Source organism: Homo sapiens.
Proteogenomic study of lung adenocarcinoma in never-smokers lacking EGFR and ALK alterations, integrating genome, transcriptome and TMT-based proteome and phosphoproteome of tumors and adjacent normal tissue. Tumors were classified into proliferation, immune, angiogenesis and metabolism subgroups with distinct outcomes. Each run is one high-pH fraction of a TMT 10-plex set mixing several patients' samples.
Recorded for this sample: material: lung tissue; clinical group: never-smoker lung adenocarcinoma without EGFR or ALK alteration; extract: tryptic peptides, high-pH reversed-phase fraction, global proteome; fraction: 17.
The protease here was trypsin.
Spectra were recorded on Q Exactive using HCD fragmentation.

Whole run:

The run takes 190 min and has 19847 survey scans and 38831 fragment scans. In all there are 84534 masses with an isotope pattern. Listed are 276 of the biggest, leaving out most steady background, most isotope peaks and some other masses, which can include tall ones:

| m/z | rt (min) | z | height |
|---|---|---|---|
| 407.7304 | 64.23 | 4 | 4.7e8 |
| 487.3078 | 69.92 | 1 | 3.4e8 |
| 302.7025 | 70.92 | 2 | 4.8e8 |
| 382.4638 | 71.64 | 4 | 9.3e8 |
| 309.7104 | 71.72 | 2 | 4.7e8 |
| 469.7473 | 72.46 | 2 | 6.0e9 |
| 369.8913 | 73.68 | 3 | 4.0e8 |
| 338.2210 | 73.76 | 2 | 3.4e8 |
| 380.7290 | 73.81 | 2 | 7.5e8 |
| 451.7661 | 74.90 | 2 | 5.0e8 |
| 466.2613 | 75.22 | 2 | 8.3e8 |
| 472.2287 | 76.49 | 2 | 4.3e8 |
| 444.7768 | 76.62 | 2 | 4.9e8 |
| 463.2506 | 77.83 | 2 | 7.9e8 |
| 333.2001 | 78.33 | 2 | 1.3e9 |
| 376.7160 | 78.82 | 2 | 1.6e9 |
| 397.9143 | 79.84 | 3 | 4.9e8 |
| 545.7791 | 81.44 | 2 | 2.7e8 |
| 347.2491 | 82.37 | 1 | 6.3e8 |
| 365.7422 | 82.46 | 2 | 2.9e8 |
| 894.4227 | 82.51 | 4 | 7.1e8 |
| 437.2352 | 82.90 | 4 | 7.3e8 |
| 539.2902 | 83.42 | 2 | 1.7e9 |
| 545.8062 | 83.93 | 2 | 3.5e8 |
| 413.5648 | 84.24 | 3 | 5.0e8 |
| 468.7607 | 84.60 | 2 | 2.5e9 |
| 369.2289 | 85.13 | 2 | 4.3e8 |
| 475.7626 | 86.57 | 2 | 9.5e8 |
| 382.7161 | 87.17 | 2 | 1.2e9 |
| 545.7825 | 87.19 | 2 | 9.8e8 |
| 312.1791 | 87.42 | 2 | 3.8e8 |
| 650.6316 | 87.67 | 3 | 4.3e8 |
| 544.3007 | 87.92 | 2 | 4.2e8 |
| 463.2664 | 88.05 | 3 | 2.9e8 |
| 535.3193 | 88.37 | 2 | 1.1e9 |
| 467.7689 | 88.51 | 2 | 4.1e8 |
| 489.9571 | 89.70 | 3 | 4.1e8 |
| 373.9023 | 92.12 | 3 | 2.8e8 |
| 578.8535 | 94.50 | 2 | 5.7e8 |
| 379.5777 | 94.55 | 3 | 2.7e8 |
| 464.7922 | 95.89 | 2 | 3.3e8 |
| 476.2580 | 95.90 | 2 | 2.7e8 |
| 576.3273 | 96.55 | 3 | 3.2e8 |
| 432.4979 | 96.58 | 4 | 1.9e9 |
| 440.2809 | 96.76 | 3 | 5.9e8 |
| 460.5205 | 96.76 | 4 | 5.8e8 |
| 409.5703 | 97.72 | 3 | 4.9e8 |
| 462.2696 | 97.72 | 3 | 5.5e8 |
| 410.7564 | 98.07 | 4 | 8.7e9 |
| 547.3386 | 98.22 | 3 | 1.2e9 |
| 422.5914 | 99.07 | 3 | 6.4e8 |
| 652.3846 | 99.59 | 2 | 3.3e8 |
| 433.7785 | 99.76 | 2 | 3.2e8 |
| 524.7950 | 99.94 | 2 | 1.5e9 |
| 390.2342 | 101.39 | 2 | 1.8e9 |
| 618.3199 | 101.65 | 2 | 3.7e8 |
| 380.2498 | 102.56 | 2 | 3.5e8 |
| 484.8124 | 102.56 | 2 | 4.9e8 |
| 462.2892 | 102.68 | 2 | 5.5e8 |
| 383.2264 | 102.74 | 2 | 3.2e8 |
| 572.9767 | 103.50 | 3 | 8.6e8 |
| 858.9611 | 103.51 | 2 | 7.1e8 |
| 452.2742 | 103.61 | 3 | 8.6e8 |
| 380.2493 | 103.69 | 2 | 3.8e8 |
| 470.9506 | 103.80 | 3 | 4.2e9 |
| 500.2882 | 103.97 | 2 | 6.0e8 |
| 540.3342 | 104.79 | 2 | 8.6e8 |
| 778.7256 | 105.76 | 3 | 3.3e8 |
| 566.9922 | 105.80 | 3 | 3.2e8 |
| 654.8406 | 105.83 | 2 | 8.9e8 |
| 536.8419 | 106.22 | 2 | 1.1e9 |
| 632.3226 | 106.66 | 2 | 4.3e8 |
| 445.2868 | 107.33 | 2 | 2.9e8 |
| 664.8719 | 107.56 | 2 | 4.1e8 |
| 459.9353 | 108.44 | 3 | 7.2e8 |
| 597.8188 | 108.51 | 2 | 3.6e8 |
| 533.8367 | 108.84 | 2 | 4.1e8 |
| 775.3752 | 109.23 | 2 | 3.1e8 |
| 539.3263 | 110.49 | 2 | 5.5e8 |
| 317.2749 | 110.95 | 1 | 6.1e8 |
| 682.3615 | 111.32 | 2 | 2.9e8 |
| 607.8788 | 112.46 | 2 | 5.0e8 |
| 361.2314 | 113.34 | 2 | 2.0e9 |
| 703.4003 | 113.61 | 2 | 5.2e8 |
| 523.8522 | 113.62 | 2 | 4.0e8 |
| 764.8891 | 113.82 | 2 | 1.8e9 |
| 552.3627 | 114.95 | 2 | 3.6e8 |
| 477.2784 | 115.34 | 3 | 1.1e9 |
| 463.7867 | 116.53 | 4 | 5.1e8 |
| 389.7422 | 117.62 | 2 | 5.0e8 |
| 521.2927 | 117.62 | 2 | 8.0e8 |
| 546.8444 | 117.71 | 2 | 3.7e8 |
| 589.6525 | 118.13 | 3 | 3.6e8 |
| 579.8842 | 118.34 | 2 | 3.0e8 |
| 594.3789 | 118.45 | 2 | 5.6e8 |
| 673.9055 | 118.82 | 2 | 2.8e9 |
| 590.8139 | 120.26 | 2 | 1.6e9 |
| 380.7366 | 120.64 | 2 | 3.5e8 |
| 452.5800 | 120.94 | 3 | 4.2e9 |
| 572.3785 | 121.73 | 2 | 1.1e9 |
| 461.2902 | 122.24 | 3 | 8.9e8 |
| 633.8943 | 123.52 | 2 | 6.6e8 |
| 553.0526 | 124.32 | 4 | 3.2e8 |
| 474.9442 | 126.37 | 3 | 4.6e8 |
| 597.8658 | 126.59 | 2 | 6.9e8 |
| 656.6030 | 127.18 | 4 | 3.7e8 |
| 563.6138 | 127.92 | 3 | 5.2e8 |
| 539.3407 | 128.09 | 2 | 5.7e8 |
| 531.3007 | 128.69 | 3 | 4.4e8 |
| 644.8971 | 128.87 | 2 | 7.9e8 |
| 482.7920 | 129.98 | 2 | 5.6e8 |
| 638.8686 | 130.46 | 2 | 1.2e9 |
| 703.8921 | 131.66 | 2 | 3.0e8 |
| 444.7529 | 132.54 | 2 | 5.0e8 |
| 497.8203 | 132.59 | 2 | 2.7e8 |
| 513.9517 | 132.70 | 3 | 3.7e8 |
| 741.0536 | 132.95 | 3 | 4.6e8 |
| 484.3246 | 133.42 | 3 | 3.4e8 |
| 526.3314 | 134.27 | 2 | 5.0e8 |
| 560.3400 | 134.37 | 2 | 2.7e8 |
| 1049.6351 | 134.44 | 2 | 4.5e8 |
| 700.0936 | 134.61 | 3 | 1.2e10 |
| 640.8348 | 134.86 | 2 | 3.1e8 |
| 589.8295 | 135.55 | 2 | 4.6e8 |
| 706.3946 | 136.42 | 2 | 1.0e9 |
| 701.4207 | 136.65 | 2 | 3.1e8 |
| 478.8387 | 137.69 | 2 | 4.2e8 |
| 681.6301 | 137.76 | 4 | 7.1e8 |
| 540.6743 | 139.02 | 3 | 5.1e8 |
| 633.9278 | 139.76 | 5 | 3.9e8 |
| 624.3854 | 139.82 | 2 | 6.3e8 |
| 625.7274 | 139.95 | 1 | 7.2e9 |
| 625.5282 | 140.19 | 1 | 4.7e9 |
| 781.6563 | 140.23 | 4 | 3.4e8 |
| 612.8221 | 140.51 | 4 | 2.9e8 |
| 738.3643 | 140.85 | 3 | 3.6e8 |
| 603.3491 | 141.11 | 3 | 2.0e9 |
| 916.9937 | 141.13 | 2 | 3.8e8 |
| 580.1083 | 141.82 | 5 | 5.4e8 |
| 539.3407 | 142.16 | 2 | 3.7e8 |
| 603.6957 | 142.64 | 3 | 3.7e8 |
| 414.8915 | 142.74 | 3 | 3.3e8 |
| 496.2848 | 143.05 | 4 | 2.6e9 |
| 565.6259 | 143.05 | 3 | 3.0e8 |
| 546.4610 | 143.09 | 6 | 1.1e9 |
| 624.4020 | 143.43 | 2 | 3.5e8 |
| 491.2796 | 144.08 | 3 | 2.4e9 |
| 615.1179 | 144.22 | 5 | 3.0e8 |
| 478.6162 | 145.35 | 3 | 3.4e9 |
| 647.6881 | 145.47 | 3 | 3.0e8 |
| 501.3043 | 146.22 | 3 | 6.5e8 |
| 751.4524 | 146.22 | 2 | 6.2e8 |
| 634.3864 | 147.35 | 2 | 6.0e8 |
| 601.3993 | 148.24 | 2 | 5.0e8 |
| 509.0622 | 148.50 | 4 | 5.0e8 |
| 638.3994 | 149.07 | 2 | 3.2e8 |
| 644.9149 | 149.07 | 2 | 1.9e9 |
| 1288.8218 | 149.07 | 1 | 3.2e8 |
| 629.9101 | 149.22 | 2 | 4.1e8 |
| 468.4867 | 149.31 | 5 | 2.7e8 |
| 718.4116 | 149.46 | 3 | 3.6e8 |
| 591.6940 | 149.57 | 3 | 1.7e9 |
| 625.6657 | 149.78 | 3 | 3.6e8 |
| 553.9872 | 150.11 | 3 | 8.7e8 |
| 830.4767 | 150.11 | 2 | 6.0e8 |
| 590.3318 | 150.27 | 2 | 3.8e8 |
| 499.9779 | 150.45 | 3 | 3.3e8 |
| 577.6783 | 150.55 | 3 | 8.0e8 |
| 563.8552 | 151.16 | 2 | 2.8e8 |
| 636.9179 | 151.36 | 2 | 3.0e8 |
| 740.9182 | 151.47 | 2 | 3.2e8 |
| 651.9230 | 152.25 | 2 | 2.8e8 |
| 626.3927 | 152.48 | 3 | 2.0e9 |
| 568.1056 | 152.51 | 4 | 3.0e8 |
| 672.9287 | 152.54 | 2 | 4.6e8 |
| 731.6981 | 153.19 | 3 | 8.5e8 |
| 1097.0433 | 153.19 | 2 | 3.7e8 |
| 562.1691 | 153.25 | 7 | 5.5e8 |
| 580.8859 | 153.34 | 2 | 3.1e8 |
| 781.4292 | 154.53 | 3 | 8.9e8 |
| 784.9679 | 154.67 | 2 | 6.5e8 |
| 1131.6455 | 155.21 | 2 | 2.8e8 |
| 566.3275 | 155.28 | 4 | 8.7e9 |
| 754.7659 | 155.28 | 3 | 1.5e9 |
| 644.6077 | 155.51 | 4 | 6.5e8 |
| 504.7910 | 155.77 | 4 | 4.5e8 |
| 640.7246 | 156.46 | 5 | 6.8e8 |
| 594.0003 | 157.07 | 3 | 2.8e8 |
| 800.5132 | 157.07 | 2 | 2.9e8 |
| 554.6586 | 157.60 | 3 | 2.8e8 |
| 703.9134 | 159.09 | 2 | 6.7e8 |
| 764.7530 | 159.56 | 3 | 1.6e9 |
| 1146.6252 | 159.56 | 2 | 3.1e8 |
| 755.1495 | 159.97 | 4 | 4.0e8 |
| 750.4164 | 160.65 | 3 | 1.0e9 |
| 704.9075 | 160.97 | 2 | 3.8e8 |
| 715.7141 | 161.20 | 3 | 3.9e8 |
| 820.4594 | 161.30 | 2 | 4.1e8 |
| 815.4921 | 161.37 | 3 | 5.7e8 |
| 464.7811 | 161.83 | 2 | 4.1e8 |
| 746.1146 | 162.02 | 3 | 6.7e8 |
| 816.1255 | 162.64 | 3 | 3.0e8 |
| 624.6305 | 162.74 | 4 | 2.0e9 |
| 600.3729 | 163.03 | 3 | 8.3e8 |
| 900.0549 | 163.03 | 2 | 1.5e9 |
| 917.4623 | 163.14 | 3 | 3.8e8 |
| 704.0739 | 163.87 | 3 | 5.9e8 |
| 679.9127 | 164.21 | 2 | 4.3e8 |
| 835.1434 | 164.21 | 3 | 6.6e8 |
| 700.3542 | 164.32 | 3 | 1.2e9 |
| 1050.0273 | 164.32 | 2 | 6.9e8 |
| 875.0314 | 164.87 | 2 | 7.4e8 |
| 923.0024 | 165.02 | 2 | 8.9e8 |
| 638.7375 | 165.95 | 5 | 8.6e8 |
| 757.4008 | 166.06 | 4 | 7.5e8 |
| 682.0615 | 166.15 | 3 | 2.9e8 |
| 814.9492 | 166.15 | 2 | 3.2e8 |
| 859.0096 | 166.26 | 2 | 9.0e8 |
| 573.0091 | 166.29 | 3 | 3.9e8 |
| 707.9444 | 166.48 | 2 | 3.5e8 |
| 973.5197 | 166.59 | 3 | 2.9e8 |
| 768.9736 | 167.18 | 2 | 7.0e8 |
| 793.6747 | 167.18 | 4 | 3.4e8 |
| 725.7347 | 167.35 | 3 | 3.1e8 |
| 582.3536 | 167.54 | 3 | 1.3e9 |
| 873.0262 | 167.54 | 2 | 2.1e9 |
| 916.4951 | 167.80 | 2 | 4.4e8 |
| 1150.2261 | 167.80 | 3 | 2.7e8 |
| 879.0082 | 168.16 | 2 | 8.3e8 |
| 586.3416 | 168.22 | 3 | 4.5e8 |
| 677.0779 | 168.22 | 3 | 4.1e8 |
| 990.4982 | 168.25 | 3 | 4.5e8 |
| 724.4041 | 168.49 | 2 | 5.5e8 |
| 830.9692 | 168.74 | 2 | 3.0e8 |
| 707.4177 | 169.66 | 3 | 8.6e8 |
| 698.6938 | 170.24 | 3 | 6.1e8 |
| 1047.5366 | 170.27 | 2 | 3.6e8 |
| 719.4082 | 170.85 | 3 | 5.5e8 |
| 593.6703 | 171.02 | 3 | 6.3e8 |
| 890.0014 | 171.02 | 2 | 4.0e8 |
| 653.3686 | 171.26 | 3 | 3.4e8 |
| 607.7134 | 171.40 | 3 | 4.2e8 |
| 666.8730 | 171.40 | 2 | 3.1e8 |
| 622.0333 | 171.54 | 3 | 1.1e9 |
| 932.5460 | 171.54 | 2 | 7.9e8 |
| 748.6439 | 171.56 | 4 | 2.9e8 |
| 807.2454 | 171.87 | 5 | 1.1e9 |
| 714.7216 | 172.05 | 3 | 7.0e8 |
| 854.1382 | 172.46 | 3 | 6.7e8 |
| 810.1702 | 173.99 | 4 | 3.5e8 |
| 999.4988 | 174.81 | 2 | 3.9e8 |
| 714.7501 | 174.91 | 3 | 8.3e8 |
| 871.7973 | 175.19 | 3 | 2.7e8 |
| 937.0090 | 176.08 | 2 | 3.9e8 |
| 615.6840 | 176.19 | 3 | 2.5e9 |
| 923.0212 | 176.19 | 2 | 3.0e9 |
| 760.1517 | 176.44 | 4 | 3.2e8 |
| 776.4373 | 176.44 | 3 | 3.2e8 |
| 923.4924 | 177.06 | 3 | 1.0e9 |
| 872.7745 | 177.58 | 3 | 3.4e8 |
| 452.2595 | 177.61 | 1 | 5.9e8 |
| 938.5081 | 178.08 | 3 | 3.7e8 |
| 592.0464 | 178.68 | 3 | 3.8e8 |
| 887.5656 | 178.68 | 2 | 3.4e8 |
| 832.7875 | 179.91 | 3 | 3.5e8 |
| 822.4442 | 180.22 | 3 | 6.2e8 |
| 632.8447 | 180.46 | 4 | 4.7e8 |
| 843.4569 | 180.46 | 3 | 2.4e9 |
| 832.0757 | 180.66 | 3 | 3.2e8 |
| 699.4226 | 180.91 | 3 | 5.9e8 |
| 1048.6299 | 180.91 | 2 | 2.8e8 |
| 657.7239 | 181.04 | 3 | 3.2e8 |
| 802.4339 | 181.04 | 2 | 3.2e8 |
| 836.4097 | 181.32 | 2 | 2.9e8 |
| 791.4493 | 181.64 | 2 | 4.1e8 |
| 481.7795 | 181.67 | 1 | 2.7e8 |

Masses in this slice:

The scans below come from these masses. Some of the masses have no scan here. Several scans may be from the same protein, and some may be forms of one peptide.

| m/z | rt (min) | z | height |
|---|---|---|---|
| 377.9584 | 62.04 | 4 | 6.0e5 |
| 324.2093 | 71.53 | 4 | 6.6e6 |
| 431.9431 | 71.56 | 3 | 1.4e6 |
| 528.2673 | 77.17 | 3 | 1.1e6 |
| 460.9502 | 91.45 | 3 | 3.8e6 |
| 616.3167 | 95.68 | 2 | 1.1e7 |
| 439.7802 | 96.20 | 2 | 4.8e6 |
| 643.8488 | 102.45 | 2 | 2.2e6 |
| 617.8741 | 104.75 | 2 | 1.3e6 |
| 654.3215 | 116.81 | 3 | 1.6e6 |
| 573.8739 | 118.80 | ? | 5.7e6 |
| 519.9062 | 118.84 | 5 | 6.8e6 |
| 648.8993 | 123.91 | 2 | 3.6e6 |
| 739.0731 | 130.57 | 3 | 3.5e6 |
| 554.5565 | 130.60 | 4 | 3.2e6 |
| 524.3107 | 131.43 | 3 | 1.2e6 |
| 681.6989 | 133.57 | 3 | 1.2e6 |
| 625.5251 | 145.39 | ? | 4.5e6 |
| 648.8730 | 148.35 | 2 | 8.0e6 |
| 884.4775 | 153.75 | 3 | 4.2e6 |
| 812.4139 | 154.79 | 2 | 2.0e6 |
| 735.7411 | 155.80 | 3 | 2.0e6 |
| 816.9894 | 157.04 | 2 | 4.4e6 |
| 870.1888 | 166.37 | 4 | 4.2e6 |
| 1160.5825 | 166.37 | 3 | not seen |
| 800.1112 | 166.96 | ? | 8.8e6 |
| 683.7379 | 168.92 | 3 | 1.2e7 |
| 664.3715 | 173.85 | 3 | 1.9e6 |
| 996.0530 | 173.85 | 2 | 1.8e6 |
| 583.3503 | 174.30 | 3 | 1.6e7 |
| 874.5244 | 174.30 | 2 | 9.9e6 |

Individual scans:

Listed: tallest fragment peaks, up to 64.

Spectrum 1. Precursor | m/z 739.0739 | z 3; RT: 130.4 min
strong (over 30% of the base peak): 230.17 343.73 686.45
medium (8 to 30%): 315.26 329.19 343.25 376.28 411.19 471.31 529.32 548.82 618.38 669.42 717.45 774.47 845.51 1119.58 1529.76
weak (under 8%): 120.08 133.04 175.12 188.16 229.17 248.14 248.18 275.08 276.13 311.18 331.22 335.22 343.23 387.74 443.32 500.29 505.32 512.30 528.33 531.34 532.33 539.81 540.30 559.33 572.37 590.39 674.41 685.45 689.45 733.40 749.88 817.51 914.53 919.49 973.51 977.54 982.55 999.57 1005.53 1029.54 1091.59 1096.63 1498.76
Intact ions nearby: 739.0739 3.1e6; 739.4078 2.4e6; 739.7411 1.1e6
Best candidate: (tmt)-IQFVGAC(cam)NPPTDPGRK(tmt)
Estimated confidence: very strong, 99%
Annotation:
y4++	343.73
y4	686.45
cleaved tag	230.17
b3	618.38
b2	471.31
b8	1119.58
y4-NH3	669.42
b5	774.47
b1	343.25
b4	717.45
y8++	548.82
b6	845.51
y1	376.28
internal PPTD	411.19
b12	1529.76
a1	315.26
y4-NH3++	335.22
y8	1096.63
a3	590.39
b7	1005.53
y3-NH3	572.37
y7	999.57
C(cam) immonium	133.04
y8-NH3++	540.30
a6	817.51
a8	1091.59
a4	689.45
a7	977.54
internal C(cam)N	275.08
internal PGR	311.18
y12++	749.88
F immonium	120.08
y7++	500.29
prec-NH3+++	733.40
a2	443.32
internal QF	276.13
y8-H2O++	539.81
internal QF-CO	248.14
y12	1498.76
y7-NH3	982.55

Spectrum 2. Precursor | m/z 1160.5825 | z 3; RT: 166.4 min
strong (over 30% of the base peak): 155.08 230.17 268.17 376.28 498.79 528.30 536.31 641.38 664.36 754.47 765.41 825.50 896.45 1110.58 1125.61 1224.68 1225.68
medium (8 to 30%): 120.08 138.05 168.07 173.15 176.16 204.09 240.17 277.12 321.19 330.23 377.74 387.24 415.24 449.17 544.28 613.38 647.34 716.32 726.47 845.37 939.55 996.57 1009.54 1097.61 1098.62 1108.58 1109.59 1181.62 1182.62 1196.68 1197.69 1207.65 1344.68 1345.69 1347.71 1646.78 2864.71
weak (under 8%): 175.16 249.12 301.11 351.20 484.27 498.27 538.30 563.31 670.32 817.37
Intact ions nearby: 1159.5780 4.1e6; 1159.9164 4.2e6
Best candidate: (tmt)-M(ox)NTLLANGEVPGLFEGDEYATLMTQC(cam)K(tmt) with an M+3 precursor
Estimated confidence: weak, 45%
Other contenders: (tmt)-MNTLLANGEVP(ox)GLFEGDEYATLMTQC(cam)K(tmt) with an M+3 precursor (very weak, 35%); (tmt)-M(ox)NTLLAN(deam)GEVPGLFEGDEYATLMTQC(cam)K(tmt) with an M+2 precursor (very weak, 5%)
Annotation (best match):
b9-CH4SO	1125.61
b10-CH4SO isotope	1225.68
b10-CH4SO	1224.68
internal PGL	268.17
y4	765.41
b4-CH4SO	641.38
cleaved tag	230.17
y2	536.31
b5-CH4SO	754.47
b6-CH4SO	825.50
y5	896.45
y1	376.28
y7	1110.58
b3-CH4SO	528.30
y3	664.36
y8 isotope	1182.62
y6	1009.54
b7-CH4SO	939.55
y8	1181.62
internal PGLFE	544.28
b8-CH4SO	996.57
internal PGLF	415.24
F immonium	120.08
y9 isotope	1345.69
y3-NH3	647.34
y9	1344.68
internal FEGD	449.17
internal NGE	301.11

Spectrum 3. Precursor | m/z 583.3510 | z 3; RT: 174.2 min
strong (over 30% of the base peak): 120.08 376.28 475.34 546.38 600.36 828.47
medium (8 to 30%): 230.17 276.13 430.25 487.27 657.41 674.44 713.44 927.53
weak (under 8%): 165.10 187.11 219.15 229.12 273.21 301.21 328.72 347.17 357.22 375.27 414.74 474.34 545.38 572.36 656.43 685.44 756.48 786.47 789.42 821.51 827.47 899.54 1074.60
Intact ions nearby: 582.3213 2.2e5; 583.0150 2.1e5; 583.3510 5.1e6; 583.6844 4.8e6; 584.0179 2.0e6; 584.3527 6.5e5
Best candidate: (tmt)-AEGLLDVFQAVK(tmt)
Estimated confidence: very strong, 99%
Annotation:
b6	828.47
y1	376.28
b4	600.36
y2	475.34
y3	546.38
F immonium	120.08
b7	927.53
cleaved tag	230.17
y4-NH3	657.41
b3	487.27
b5	713.44
y4	674.44
internal FQ	276.13
b2	430.25
a4	572.36
internal LD	229.12
b1	301.21
y5	821.51
b8	1074.60
a7	899.54
y4-H2O	656.43
internal FQA	347.17
a1	273.21
a5	685.44

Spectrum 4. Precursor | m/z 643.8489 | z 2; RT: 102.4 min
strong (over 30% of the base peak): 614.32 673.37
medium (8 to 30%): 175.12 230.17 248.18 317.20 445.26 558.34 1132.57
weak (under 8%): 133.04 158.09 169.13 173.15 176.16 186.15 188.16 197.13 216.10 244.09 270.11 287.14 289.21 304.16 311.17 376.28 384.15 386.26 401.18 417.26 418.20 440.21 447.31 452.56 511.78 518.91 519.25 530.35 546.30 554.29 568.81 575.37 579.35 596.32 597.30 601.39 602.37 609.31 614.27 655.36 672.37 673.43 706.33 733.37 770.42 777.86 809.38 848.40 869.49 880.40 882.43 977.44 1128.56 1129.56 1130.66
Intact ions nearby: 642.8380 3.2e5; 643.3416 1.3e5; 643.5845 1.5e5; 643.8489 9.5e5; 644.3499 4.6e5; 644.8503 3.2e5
Best candidate: (tmt)-SQLDPVNER
Estimated confidence: very strong, 99%
Annotation:
y5	614.32
b4	673.37
cleaved tag	230.17
y1	175.12
b2	445.26
b3	558.34
b1	317.20
y5-NH3	597.30
y3-NH3	401.18
internal NE	244.09
y5-H2O	596.32
internal PV-CO	169.13
a1	289.21
internal PVN	311.17
a3	530.35
y1-NH3	158.09
internal PV	197.13
a2	417.26
internal PVNE	440.21
y2	304.16
internal NE-CO	216.10
b6	869.49
b4-H2O	655.36
b5	770.42
y3	418.20
y2-NH3	287.14

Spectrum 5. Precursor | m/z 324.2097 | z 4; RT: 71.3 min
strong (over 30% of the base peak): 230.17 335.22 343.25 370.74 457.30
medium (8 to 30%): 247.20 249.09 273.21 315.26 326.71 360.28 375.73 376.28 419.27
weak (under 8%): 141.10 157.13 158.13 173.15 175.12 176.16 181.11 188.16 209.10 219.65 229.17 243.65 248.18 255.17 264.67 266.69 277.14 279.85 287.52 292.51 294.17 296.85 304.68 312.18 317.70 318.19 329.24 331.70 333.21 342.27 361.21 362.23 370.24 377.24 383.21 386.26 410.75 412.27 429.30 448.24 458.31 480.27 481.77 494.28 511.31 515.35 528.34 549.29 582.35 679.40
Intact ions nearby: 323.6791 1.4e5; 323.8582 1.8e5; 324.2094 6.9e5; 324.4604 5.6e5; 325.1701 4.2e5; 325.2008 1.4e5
Best candidate: (tmt)-INPAHRK(tmt)
Estimated confidence: very strong, 99%
Annotation:
cleaved tag	230.17
b2	457.30
y3++	335.22
b1	343.25
y4++	370.74
y5++	419.27
y1	376.28
a1	315.26
y3-NH3++	326.71
y2-NH3	515.35
internal HR	294.17
y4-NH3++	362.23
a2	429.30
internal AH	209.10
y5-NH3++	410.75
y5+++	279.85
y2++	266.69
internal AH-CO	181.11

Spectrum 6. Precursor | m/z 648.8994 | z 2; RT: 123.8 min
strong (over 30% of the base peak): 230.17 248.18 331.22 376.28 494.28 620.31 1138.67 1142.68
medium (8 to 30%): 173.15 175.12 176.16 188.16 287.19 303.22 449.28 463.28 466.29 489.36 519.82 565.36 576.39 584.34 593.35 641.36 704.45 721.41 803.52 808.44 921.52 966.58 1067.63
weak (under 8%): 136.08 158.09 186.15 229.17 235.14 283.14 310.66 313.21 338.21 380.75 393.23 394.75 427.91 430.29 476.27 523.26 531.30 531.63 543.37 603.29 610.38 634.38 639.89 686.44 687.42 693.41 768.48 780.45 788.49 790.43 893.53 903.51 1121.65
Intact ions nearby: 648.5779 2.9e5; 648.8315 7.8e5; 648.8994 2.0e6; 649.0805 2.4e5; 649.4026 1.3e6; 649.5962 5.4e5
Best candidate: (tmt)-TYVQSLK(tmt)
Estimated confidence: very strong, 99%
Annotation:
cleaved tag	230.17
y1	376.28
b2	494.28
b1	331.22
b4	721.41
b3	593.35
y3	576.39
y4	704.45
b5	808.44
a1	303.22
y2	489.36
y5	803.52
y6	966.58
a2	466.29
a3	565.36
b6	921.52
Y immonium	136.08
b5-H2O	790.43
y4-H2O	686.44
prec-H2O++	639.89
y4-NH3	687.42
a5	780.45
b6-H2O	903.51
b2-H2O	476.27
a6	893.53
a4	693.41

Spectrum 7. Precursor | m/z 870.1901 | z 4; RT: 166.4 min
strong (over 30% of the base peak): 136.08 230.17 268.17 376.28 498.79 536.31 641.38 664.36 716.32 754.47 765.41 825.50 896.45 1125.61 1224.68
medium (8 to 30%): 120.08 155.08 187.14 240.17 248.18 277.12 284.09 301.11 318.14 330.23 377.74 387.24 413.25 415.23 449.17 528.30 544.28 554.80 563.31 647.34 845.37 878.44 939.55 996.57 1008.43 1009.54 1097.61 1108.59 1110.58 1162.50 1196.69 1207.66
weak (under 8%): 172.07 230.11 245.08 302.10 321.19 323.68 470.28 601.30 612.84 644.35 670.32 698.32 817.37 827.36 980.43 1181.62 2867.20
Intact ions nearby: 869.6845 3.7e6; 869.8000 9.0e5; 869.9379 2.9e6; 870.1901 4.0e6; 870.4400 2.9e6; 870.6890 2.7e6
Best candidate: (tmt)-M(ox)NTLLANGEVPGLFEGDEYATLMTQC(cam)K(tmt) with an M+1 precursor
Estimated confidence: weak, 50%
Other contenders: (tmt)-MNTLLANGEVP(ox)GLFEGDEYATLMTQC(cam)K(tmt) with an M+1 precursor (very weak, 20%); (tmt)-M(ox)NTLLAN(deam)GEVPGLFEGDEYATLMTQC(cam)K(tmt) (very weak, 15%)
Annotation (best match):
b10-CH4SO	1224.68
y2	536.31
b9-CH4SO	1125.61
y4	765.41
y1	376.28
b5-CH4SO	754.47
y5	896.45
b4-CH4SO	641.38
cleaved tag	230.17
y3	664.36
b6-CH4SO	825.50
Y immonium	136.08
internal PGL	268.17
b3-CH4SO	528.30
internal PGLFE	544.28
F immonium	120.08
y3-NH3	647.34
b7-CH4SO	939.55
y6	1009.54
y7	1110.58
internal PGLF	415.23
internal FEGD	449.17
internal EGD-H2O	284.09
b8-CH4SO	996.57
internal NGE	301.11
y5-H2O	878.44
internal EGD	302.10
y8	1181.62
internal PGLFEG	601.30

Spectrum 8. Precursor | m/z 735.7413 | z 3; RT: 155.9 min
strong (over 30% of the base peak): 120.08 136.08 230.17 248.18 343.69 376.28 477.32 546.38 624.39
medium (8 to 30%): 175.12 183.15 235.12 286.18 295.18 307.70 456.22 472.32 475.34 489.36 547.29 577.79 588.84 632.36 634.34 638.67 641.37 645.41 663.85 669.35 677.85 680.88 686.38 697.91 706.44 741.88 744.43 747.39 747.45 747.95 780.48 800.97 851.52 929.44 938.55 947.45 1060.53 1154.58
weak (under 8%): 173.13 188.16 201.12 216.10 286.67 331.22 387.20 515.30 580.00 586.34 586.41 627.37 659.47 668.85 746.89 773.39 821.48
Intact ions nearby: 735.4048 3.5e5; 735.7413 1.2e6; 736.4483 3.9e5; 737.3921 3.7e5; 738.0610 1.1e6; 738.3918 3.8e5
Best candidate: (tmt)-RANN(deam)TFYGLSAGVFTK(tmt)
Estimated confidence: strong, 85%
Other contenders: (tmt)-RAN(deam)NTFYGLSAGVFTK(tmt) (very weak, 15%)
The site of the modification is ambiguous.
Annotation (best match):
y1	376.28
cleaved tag	230.17
b4++	343.69
Y immonium	136.08
y2	477.32
y3	624.39
F immonium	120.08
b4	686.38
y4-NH3	706.44
y5	780.48
b8++	577.79
y6	851.52
y7	938.55
b12++	741.88
b10++	677.85
b3++	286.18
b8	1154.58
b4-NH3	669.35
b9++	634.34
b10-H2O++	668.85
internal LS	201.12
internal LS-CO	173.13
internal SAG	216.10

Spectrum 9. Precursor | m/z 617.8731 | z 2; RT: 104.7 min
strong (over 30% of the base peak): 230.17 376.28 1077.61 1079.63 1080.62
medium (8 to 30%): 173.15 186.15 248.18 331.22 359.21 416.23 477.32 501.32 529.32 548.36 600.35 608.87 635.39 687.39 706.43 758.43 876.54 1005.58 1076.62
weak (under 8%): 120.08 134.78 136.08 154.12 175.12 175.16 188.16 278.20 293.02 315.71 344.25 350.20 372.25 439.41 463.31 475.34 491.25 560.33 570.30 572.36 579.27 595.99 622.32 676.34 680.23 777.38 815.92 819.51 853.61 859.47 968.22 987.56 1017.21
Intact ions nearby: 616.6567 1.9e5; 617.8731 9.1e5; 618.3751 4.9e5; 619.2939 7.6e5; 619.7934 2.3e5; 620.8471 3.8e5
Best candidate: (tmt)-EGLASATK(tmt)
Estimated confidence: very strong, 99%
Annotation:
cleaved tag	230.17
y1	376.28
b2	416.23
b1	359.21
b3	529.32
a3	501.32
b4	600.35
y4	635.39
y7	876.54
y5	706.43
b5	687.39
y2	477.32
a1	331.22
prec-H2O++	608.87
b6	758.43
y3	548.36
a4	572.36
b7	859.47
y6	819.51

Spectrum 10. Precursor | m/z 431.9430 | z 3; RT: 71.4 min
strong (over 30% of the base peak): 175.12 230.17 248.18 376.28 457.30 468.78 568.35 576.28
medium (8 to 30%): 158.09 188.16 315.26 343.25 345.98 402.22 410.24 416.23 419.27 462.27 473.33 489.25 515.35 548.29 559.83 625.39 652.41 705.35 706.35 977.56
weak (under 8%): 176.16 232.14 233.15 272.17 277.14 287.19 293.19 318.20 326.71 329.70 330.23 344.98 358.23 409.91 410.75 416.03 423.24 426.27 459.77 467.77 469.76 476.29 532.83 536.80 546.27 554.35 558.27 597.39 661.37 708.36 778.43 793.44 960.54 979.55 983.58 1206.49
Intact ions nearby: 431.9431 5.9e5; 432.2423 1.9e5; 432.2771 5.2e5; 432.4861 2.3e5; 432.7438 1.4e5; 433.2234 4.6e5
Same neutral mass as scan 5, in a different charge state and at about the same time. The peaks in common include that scan's b1, b2, y1 and y5++.
Best candidate: (tmt)-INPAHRK(tmt)
Estimated confidence: strong, 95%
Annotation:
cleaved tag	230.17
b2	457.30
y1	376.28
b4	625.39
y3-NH3	652.41
b1	343.25
y2-NH3	515.35
y5++	419.27
a1	315.26
y6++	476.29
y5-NH3++	410.75
y3-NH3++	326.71
a4	597.39
prec-NH3+++	426.27
b3	554.35
y6-NH3++	467.77
b6++	459.77

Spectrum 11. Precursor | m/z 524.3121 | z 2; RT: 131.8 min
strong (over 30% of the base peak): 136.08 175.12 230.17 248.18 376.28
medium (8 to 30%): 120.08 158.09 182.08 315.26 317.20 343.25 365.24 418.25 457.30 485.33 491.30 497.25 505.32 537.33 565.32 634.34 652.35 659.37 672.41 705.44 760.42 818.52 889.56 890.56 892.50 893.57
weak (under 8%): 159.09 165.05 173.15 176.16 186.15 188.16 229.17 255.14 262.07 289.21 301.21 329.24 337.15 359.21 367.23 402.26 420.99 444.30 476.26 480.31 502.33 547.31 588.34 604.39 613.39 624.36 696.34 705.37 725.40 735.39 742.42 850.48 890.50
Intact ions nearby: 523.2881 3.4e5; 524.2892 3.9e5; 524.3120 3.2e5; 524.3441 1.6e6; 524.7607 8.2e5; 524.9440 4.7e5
Best candidate: (tmt)-LNMATLR
Estimated confidence: moderate, 75%
Annotation:
cleaved tag	230.17
y1	175.12
b1	343.25
a1	315.26
b2	457.30
b5	760.42
b4	659.37
y1-NH3	158.09
b3	588.34
y6	705.37
b5-H2O	742.42

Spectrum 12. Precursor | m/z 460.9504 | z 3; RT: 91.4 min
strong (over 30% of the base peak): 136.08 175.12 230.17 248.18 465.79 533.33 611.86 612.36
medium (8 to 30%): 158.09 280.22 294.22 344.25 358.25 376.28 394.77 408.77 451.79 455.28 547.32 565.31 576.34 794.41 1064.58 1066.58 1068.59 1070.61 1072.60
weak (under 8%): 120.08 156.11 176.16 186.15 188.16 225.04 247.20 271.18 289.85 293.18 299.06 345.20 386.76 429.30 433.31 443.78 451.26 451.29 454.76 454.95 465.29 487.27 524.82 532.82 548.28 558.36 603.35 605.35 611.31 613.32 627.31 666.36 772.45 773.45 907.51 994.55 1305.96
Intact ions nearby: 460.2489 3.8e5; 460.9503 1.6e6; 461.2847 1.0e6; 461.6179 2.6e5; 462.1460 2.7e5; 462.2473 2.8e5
Best candidate: (tmt)-K(tmt)QTNYLR
Estimated confidence: very strong, 99%
Annotation:
b4++	465.79
y1	175.12
cleaved tag	230.17
Y immonium	136.08
b5++	547.32
b3++	408.77
b1++	294.22
y1-NH3	158.09
b2++	358.25
y6	794.41
y4	565.31
prec-NH3+++	455.28
y5	666.36
y2-NH3	271.18
y4-NH3	548.28
prec-H2O+++	454.95
y3	451.26

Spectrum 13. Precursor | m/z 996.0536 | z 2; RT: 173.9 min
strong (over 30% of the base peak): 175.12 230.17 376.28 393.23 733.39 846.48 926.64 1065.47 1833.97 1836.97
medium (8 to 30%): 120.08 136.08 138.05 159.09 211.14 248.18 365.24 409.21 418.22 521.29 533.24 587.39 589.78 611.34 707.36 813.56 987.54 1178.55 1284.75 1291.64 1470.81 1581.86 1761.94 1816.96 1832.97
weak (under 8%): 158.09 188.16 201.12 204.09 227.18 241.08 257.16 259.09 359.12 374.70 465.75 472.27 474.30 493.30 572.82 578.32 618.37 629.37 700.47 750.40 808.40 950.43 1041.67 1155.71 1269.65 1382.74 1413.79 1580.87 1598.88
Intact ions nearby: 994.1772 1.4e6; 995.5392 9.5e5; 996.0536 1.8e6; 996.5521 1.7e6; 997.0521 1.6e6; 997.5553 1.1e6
Best candidate: (tmt)-YQGEENDIILLSLVR
Estimated confidence: very strong, 99%
Annotation:
cleaved tag	230.17
b7	1065.47
y8	926.64
b1	393.23
y1	175.12
b2	521.29
y13	1470.81
b8	1178.55
a1	365.24
b9	1291.64
b4	707.36
prec-NH3++	987.54
Y immonium	136.08
y14-NH3	1581.86
y11	1284.75
y7	813.56
y5	587.39
y14-H2O	1580.87
y12	1413.79
y14	1598.88
y4	474.30
y1-NH3	158.09
y6	700.47
internal LS	201.12
y10	1155.71
b6	950.43
y2-NH3	257.16
y9	1041.67
internal END	359.12
a2	493.30
internal II	227.18
b3	578.32
internal EE	259.09
internal EE-H2O	241.08

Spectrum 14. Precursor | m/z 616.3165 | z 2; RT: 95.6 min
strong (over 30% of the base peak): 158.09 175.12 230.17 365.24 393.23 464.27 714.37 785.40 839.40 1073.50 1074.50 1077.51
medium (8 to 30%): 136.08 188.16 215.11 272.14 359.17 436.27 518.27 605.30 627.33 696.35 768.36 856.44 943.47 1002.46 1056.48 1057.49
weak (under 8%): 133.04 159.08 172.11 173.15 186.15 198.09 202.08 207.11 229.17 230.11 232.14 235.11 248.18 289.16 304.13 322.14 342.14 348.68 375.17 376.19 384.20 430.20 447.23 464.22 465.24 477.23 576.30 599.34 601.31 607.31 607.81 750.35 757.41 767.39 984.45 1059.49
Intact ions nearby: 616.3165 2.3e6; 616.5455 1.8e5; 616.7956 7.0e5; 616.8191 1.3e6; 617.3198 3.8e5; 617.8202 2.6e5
Best candidate: (tmt)-YAYSAASGGR
Estimated confidence: very strong, 99%
Annotation:
cleaved tag	230.17
y9	839.40
b1	393.23
b5	785.40
y1	175.12
b2	464.27
b4	714.37
y1-NH3	158.09
a1	365.24
b3	627.33
y7	605.30
b6	856.44
y8	768.36
y4-NH3	359.17
Y immonium	136.08
y3-NH3	272.14
y2-NH3	215.11
b4-H2O	696.35
a2	436.27
b7	943.47
y6	518.27
y4	376.19
y5-NH3	430.20
b5-H2O	767.39
prec-H2O++ isotope	607.81
internal AYS-H2O	304.13
y3	289.16
prec-H2O++	607.31
internal SAA	230.11
a5	757.41
internal AY	235.11
a3	599.34
internal AYS	322.14
y5	447.23
internal AY-CO	207.11
y2	232.14
internal SA	159.08
internal SGG	202.08
y8-H2O	750.35

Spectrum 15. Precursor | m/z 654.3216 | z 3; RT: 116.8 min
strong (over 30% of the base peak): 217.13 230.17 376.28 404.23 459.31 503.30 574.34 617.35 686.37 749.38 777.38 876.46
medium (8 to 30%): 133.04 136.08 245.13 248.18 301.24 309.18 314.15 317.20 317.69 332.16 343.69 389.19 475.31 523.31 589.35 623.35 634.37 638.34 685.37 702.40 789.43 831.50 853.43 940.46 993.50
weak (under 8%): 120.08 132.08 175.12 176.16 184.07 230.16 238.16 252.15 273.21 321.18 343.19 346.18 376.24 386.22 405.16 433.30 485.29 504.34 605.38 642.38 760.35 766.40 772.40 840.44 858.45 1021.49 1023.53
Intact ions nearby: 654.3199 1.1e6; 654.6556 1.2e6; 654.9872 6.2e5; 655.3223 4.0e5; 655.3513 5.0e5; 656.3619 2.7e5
Best candidate: (tmt)-SSVNC(cam)PFSSQDM(ox)K(tmt)
Estimated confidence: very strong, 99%
Annotation:
b4	617.35
b5	777.38
a5	749.38
cleaved tag	230.17
y2-CH4SO	459.31
y1	376.28
b3	503.30
y3-CH4SO	574.34
internal PF-CO	217.13
b2	404.23
y6-CH4SO	876.46
y5-CH4SO	789.43
y2	523.31
C(cam) immonium	133.04
y3	638.34
a3	475.31
y4-CH4SO	702.40
internal PF	245.13
a4	589.35
y6	940.46
internal PFS-H2O	314.15
b1	317.20
a7	993.50
internal PFS	332.16
y5	853.43
F immonium	120.08
y7-CH4SO	1023.53
a2	376.24
internal C(cam)PF	405.16
b5-NH3	760.35
b3-H2O	485.29
b7	1021.49
y4	766.40
b2-H2O	386.22

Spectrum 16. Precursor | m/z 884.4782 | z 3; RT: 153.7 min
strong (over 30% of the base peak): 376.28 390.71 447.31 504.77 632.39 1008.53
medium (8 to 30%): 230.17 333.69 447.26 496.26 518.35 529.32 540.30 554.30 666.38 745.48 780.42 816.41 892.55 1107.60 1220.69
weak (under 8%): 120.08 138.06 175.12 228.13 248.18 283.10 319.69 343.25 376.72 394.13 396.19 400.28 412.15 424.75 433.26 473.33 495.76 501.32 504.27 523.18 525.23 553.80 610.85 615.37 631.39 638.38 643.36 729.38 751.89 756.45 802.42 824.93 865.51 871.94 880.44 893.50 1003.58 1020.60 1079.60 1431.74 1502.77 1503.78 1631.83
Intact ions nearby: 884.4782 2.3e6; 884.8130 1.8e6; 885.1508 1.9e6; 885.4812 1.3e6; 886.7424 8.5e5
Best candidate: (tmt)-LGEHNIDVLE(-h2o)GNEQFINAAK(tmt)
Estimated confidence: moderate, 80%
Annotation:
b7++	504.77
y4	632.39
b5++	390.71
b7	1008.53
y2	447.31
y1	376.28
cleaved tag	230.17
y5	745.48
b8++	554.30
y3	518.35
b3	529.32
y6	892.55
b8	1107.60
b6++	447.26
b5	780.42
b4	666.38
b4++	333.69
b7-NH3++	496.26
b13++	816.41
b9	1220.69
b6	893.50
internal E(-h2o)GNE	412.15
b12++	751.89
a4	638.38
b7-H2O++	495.76
y4-NH3	615.37
b1	343.25
internal E(-h2o)GN	283.10
F immonium	120.08
y7	1020.60
a3	501.32
b14++	880.44
y7-NH3	1003.58
b9++	610.85
internal NI	228.13
b13	1631.83
internal LE(-h2o)GN	396.19
a6	865.51
b12 isotope	1503.78
y11	1431.74
b14-NH3++	871.94
a8	1079.60
b12	1502.77
b2	400.28

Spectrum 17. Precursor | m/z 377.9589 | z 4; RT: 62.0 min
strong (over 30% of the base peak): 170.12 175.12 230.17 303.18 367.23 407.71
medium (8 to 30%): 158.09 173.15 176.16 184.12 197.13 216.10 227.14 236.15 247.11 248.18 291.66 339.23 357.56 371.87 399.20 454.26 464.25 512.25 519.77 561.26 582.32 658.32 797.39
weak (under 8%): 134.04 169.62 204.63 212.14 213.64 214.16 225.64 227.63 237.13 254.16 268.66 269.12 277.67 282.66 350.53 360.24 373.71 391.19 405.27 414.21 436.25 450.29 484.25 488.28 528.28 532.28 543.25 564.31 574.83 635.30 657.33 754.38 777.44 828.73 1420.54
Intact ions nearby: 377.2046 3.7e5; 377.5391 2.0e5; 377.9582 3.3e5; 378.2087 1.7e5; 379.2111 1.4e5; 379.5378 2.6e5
Best candidate: (tmt)-HSQIPREEQR
Estimated confidence: very strong, 99%
Annotation:
cleaved tag	230.17
b1	367.23
y6++	407.71
y1	175.12
y2	303.18
b1++	184.12
a1	339.23
y6-NH3++	399.20
y7++	464.25
b2	454.26
y6-NH3	797.39
b3	582.32
internal SQ	216.10
y8-NH3++	519.77
y4	561.26
internal PREE	512.25
b3++	291.66
y1-NH3	158.09
internal PR	254.16
b3-H2O++	282.66
b2-H2O	436.25
y8++	528.28
b3-H2O	564.31
b2++	227.63
y4-H2O	543.25
y3-H2O	414.21

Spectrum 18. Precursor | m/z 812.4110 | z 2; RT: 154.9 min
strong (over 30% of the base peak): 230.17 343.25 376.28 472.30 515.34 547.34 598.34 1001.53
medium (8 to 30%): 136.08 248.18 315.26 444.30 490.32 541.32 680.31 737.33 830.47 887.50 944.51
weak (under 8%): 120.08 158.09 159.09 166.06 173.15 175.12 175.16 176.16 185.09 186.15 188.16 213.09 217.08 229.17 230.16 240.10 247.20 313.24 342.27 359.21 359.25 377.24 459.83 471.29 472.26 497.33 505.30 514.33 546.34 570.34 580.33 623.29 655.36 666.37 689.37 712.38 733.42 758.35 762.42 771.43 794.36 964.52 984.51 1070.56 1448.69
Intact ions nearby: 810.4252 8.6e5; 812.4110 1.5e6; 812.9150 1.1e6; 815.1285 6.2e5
Best candidate: (tmt)-LEC(triox)GGGPWGNK(tmt)
Estimated confidence: strong, 90%
Annotation:
b2	472.30
cleaved tag	230.17
y8	1001.53
y3	547.34
y1	376.28
b1	343.25
y5	830.47
a2	444.30
y7	944.51
y6	887.50
a1	315.26
b4	680.31
y2	490.32
b5	737.33
y8-NH3	984.51
y4	733.42
b3	623.29
W immonium	159.09
b6	794.36
y1-NH3	359.25

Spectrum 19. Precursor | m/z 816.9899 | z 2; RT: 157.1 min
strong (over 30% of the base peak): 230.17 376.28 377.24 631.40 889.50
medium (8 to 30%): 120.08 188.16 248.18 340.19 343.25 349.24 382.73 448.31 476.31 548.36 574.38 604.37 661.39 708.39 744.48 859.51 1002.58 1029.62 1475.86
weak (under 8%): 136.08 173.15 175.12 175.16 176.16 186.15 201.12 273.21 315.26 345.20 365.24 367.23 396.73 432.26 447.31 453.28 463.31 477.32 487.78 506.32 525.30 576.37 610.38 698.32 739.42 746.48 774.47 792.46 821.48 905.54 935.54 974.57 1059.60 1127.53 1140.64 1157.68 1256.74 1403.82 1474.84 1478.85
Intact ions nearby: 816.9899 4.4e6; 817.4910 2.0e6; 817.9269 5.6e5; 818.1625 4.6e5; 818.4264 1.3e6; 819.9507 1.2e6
Best candidate: (tmt)-FVQGLDIGPTK(tmt)
Estimated confidence: very strong, 99%
Annotation:
cleaved tag	230.17
b6	889.50
y4	631.40
b1	377.24
y1	376.28
y5	744.48
b2	476.31
y3	574.38
a1	349.24
b3	604.37
F immonium	120.08
y6	859.51
b4	661.39
y8	1029.62
a2	448.31
b7	1002.58
b8	1059.60
b5	774.47
y10	1256.74
a5	746.48
y9-NH3	1140.64
y2	477.32
y9	1157.68
a3	576.37

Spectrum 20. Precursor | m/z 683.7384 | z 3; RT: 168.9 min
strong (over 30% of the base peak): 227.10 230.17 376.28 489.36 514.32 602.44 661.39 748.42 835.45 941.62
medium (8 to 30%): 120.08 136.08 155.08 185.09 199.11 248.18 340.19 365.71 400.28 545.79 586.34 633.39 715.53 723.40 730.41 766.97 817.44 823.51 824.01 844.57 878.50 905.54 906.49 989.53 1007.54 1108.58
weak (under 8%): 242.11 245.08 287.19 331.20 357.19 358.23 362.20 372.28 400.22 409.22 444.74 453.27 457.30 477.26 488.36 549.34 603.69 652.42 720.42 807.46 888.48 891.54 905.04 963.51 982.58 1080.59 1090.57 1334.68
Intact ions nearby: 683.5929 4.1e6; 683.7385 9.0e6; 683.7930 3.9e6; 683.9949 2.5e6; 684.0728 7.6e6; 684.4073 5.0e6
Best candidate: (tmt)-GLNFSSATTPELLLK(tmt)
Estimated confidence: very strong, 99%
Annotation:
y1	376.28
y2	489.36
y3	602.44
b3	514.32
internal PE	227.10
y6	941.62
cleaved tag	230.17
b4	661.39
b5	748.42
b6	835.45
b7	906.49
internal PEL	340.19
y4	715.53
b8-H2O	989.53
b6-H2O	817.44
internal TP	199.11
b8	1007.54
F immonium	120.08
a4	633.39
y5	844.57
b2	400.28
b9	1108.58
b5-H2O	730.41
a7	878.50
b9-H2O	1090.57
a6	807.46
internal PELL	453.27
b7-H2O	888.48
a2	372.28
b1	287.19
a9	1080.59
a5	720.42
b11	1334.68

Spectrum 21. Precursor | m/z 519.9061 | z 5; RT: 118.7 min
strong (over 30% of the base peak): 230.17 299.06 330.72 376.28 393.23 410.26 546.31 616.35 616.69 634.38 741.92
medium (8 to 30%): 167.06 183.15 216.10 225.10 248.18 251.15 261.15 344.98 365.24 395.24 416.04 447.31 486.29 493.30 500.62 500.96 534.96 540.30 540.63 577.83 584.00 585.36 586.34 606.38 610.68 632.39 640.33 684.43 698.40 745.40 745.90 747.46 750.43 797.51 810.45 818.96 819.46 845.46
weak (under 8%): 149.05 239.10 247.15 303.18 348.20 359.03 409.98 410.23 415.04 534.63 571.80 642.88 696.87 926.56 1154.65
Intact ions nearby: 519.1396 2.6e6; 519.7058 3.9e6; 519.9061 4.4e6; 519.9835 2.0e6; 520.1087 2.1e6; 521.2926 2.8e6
Best candidate: (tmt)-YQILPLHSQIPREEQRK(tmt) with an M+2 precursor
Estimated confidence: very strong, 99%
Annotation:
b3	634.38
y13+++ isotope	616.69
cleaved tag	230.17
y13+++	616.35
y11+++	546.31
y3++	330.72
y1	376.28
b1	393.23
y10-NH3++	741.92
a3	606.38
y10++	750.43
a2	493.30
y12+++	584.00
y7-NH3++	577.83
y11++ isotope	819.46
b4	747.46
y10+++ isotope	500.96
y11++	818.96
internal LH	251.15
a1	365.24
y10+++	500.62
internal SQ	216.10
y9-NH3++	698.40
y4++	395.24
y7++	586.34
internal HS	225.10
y11-NH3++	810.45
internal PLH	348.20
y7-NH3	1154.65
y8++	642.88

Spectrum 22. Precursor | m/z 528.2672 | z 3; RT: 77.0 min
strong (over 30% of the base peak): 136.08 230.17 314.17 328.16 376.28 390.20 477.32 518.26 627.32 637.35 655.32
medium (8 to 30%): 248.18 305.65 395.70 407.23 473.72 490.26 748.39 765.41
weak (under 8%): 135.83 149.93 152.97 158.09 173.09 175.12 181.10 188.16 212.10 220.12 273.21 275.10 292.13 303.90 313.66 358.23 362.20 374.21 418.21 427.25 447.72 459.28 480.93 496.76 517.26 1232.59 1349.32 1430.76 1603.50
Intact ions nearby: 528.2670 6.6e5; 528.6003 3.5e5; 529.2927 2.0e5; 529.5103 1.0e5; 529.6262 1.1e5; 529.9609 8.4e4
Best candidate: (tmt)-C(cam)QHYQC(cam)TK(tmt)
Estimated confidence: very strong, 99%
Annotation:
b2	518.26
Y immonium	136.08
y3	637.35
cleaved tag	230.17
b3	655.32
b1	390.20
b3++	328.16
a3	627.32
y2	477.32
y1	376.28
y4-NH3	748.39
a2	490.26
y4	765.41
b5++	473.72
a1	362.20
internal YQ	292.13
y4-H2O++	374.21

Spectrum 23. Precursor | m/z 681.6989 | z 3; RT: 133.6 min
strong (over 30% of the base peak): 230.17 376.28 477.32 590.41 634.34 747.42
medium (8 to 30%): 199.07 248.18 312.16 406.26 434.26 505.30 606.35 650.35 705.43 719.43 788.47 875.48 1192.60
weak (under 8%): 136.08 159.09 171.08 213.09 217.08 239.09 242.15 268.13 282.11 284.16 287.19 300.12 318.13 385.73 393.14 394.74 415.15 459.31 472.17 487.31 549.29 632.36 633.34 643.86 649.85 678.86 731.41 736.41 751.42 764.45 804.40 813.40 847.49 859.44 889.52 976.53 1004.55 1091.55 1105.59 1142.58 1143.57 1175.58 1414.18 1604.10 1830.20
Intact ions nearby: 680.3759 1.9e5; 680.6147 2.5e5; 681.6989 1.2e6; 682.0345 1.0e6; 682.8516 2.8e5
Best candidate: unidentified

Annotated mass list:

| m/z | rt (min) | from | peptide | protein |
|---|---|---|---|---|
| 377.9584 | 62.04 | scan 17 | (tmt)-HSQIPREEQR | DHX9 |
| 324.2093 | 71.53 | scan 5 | (tmt)-INPAHRK(tmt) | DYNC1H1 |
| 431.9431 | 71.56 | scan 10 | (tmt)-INPAHRK(tmt) | DYNC1H1 |
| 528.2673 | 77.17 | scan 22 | (tmt)-C(cam)QHYQC(cam)TK(tmt) | ZNFX1 |
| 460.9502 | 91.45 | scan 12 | (tmt)-K(tmt)QTNYLR | DYNC1H1 |
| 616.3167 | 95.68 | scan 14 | (tmt)-YAYSAASGGR | ITGA2 |
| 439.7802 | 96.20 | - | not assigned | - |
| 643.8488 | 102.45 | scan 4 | (tmt)-SQLDPVNER | DHX9 |
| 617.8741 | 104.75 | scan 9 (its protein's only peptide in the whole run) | (tmt)-EGLASATK(tmt) | RREB1 (rests on one peptide) |
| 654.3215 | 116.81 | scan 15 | (tmt)-SSVNC(cam)PFSSQDM(ox)K(tmt) | DHX9 |
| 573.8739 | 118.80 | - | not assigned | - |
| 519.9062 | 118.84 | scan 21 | (tmt)-YQILPLHSQIPREEQRK(tmt) with an M+2 precursor | DHX9 |
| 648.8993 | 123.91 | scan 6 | (tmt)-TYVQSLK(tmt) | DYNC1H1 |
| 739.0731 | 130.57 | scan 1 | (tmt)-IQFVGAC(cam)NPPTDPGRK(tmt) | DYNC1H1 |
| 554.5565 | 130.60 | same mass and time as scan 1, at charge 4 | (tmt)-IQFVGAC(cam)NPPTDPGRK(tmt) | DYNC1H1 |
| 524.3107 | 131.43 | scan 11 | (tmt)-LNMATLR (uncertain) | DHX9, if the peptide is right |
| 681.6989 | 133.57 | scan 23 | not assigned | - |
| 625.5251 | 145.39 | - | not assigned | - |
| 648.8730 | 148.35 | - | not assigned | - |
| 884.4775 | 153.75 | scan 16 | (tmt)-LGEHNIDVLE(-h2o)GNEQFINAAK(tmt) (uncertain) | Trypsin (P00761) of Sus scrofa, a contaminant, if the peptide is right |
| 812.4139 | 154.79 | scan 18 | (tmt)-LEC(triox)GGGPWGNK(tmt) | ALDH1A1 |
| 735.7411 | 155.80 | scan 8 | (tmt)-RANN(deam)TFYGLSAGVFTK(tmt) (site uncertain) | ALDH1A1 |
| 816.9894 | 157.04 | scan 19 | (tmt)-FVQGLDIGPTK(tmt) | ITGA2 |
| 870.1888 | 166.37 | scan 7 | (tmt)-M(ox)NTLLANGEVPGLFEGDEYATLMTQC(cam)K(tmt) with an M+1 precursor (modification uncertain) | DYNC1H1 |
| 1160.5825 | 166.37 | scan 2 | (tmt)-M(ox)NTLLANGEVPGLFEGDEYATLMTQC(cam)K(tmt) with an M+3 precursor (modification uncertain) | DYNC1H1 |
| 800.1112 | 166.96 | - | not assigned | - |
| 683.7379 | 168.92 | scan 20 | (tmt)-GLNFSSATTPELLLK(tmt) | DYNC1H1 |
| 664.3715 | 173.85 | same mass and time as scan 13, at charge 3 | (tmt)-YQGEENDIILLSLVR | ZNFX1 |
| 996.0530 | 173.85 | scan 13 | (tmt)-YQGEENDIILLSLVR | ZNFX1 |
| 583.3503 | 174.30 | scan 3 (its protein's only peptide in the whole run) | (tmt)-AEGLLDVFQAVK(tmt) | PTPRE (rests on one peptide) |
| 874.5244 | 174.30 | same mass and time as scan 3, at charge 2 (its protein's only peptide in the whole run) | (tmt)-AEGLLDVFQAVK(tmt) | PTPRE (rests on one peptide) |

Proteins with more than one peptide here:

- Scans 1, 2, 5, 6, 7, 10, 12 and 20: 6 peptides of Cytoplasmic dynein 1 heavy chain 1 (DYNC1H1, Q14204). These scans cover residues 452-458, 1171-1177, 2619-2633, 2706-2721, 3008-3034 and 4443-4449 of its 4646 residues.
- Scans 4, 15, 17 and 21: 4 peptides of ATP-dependent RNA helicase A (DHX9, Q08211). These scans cover residues 681-697, 1025-1037 and 1122-1130 of its 1270 residues. Scan 11 may belong here too.
- Scans 8 and 18: 2 peptides of Aldehyde dehydrogenase 1A1 (ALDH1A1, P00352). These scans cover residues 368-378 and 420-435 of its 501 residues.
- Scans 13 and 22: 2 peptides of NFX1-type zinc finger-containing protein 1 (ZNFX1, Q9P2E3). These scans cover residues 1187-1201 and 1518-1525 of its 1918 residues.
- Scans 14 and 19: 2 peptides of Integrin alpha-2 (ITGA2, P17301). These scans cover residues 198-208 and 262-271 of its 1181 residues.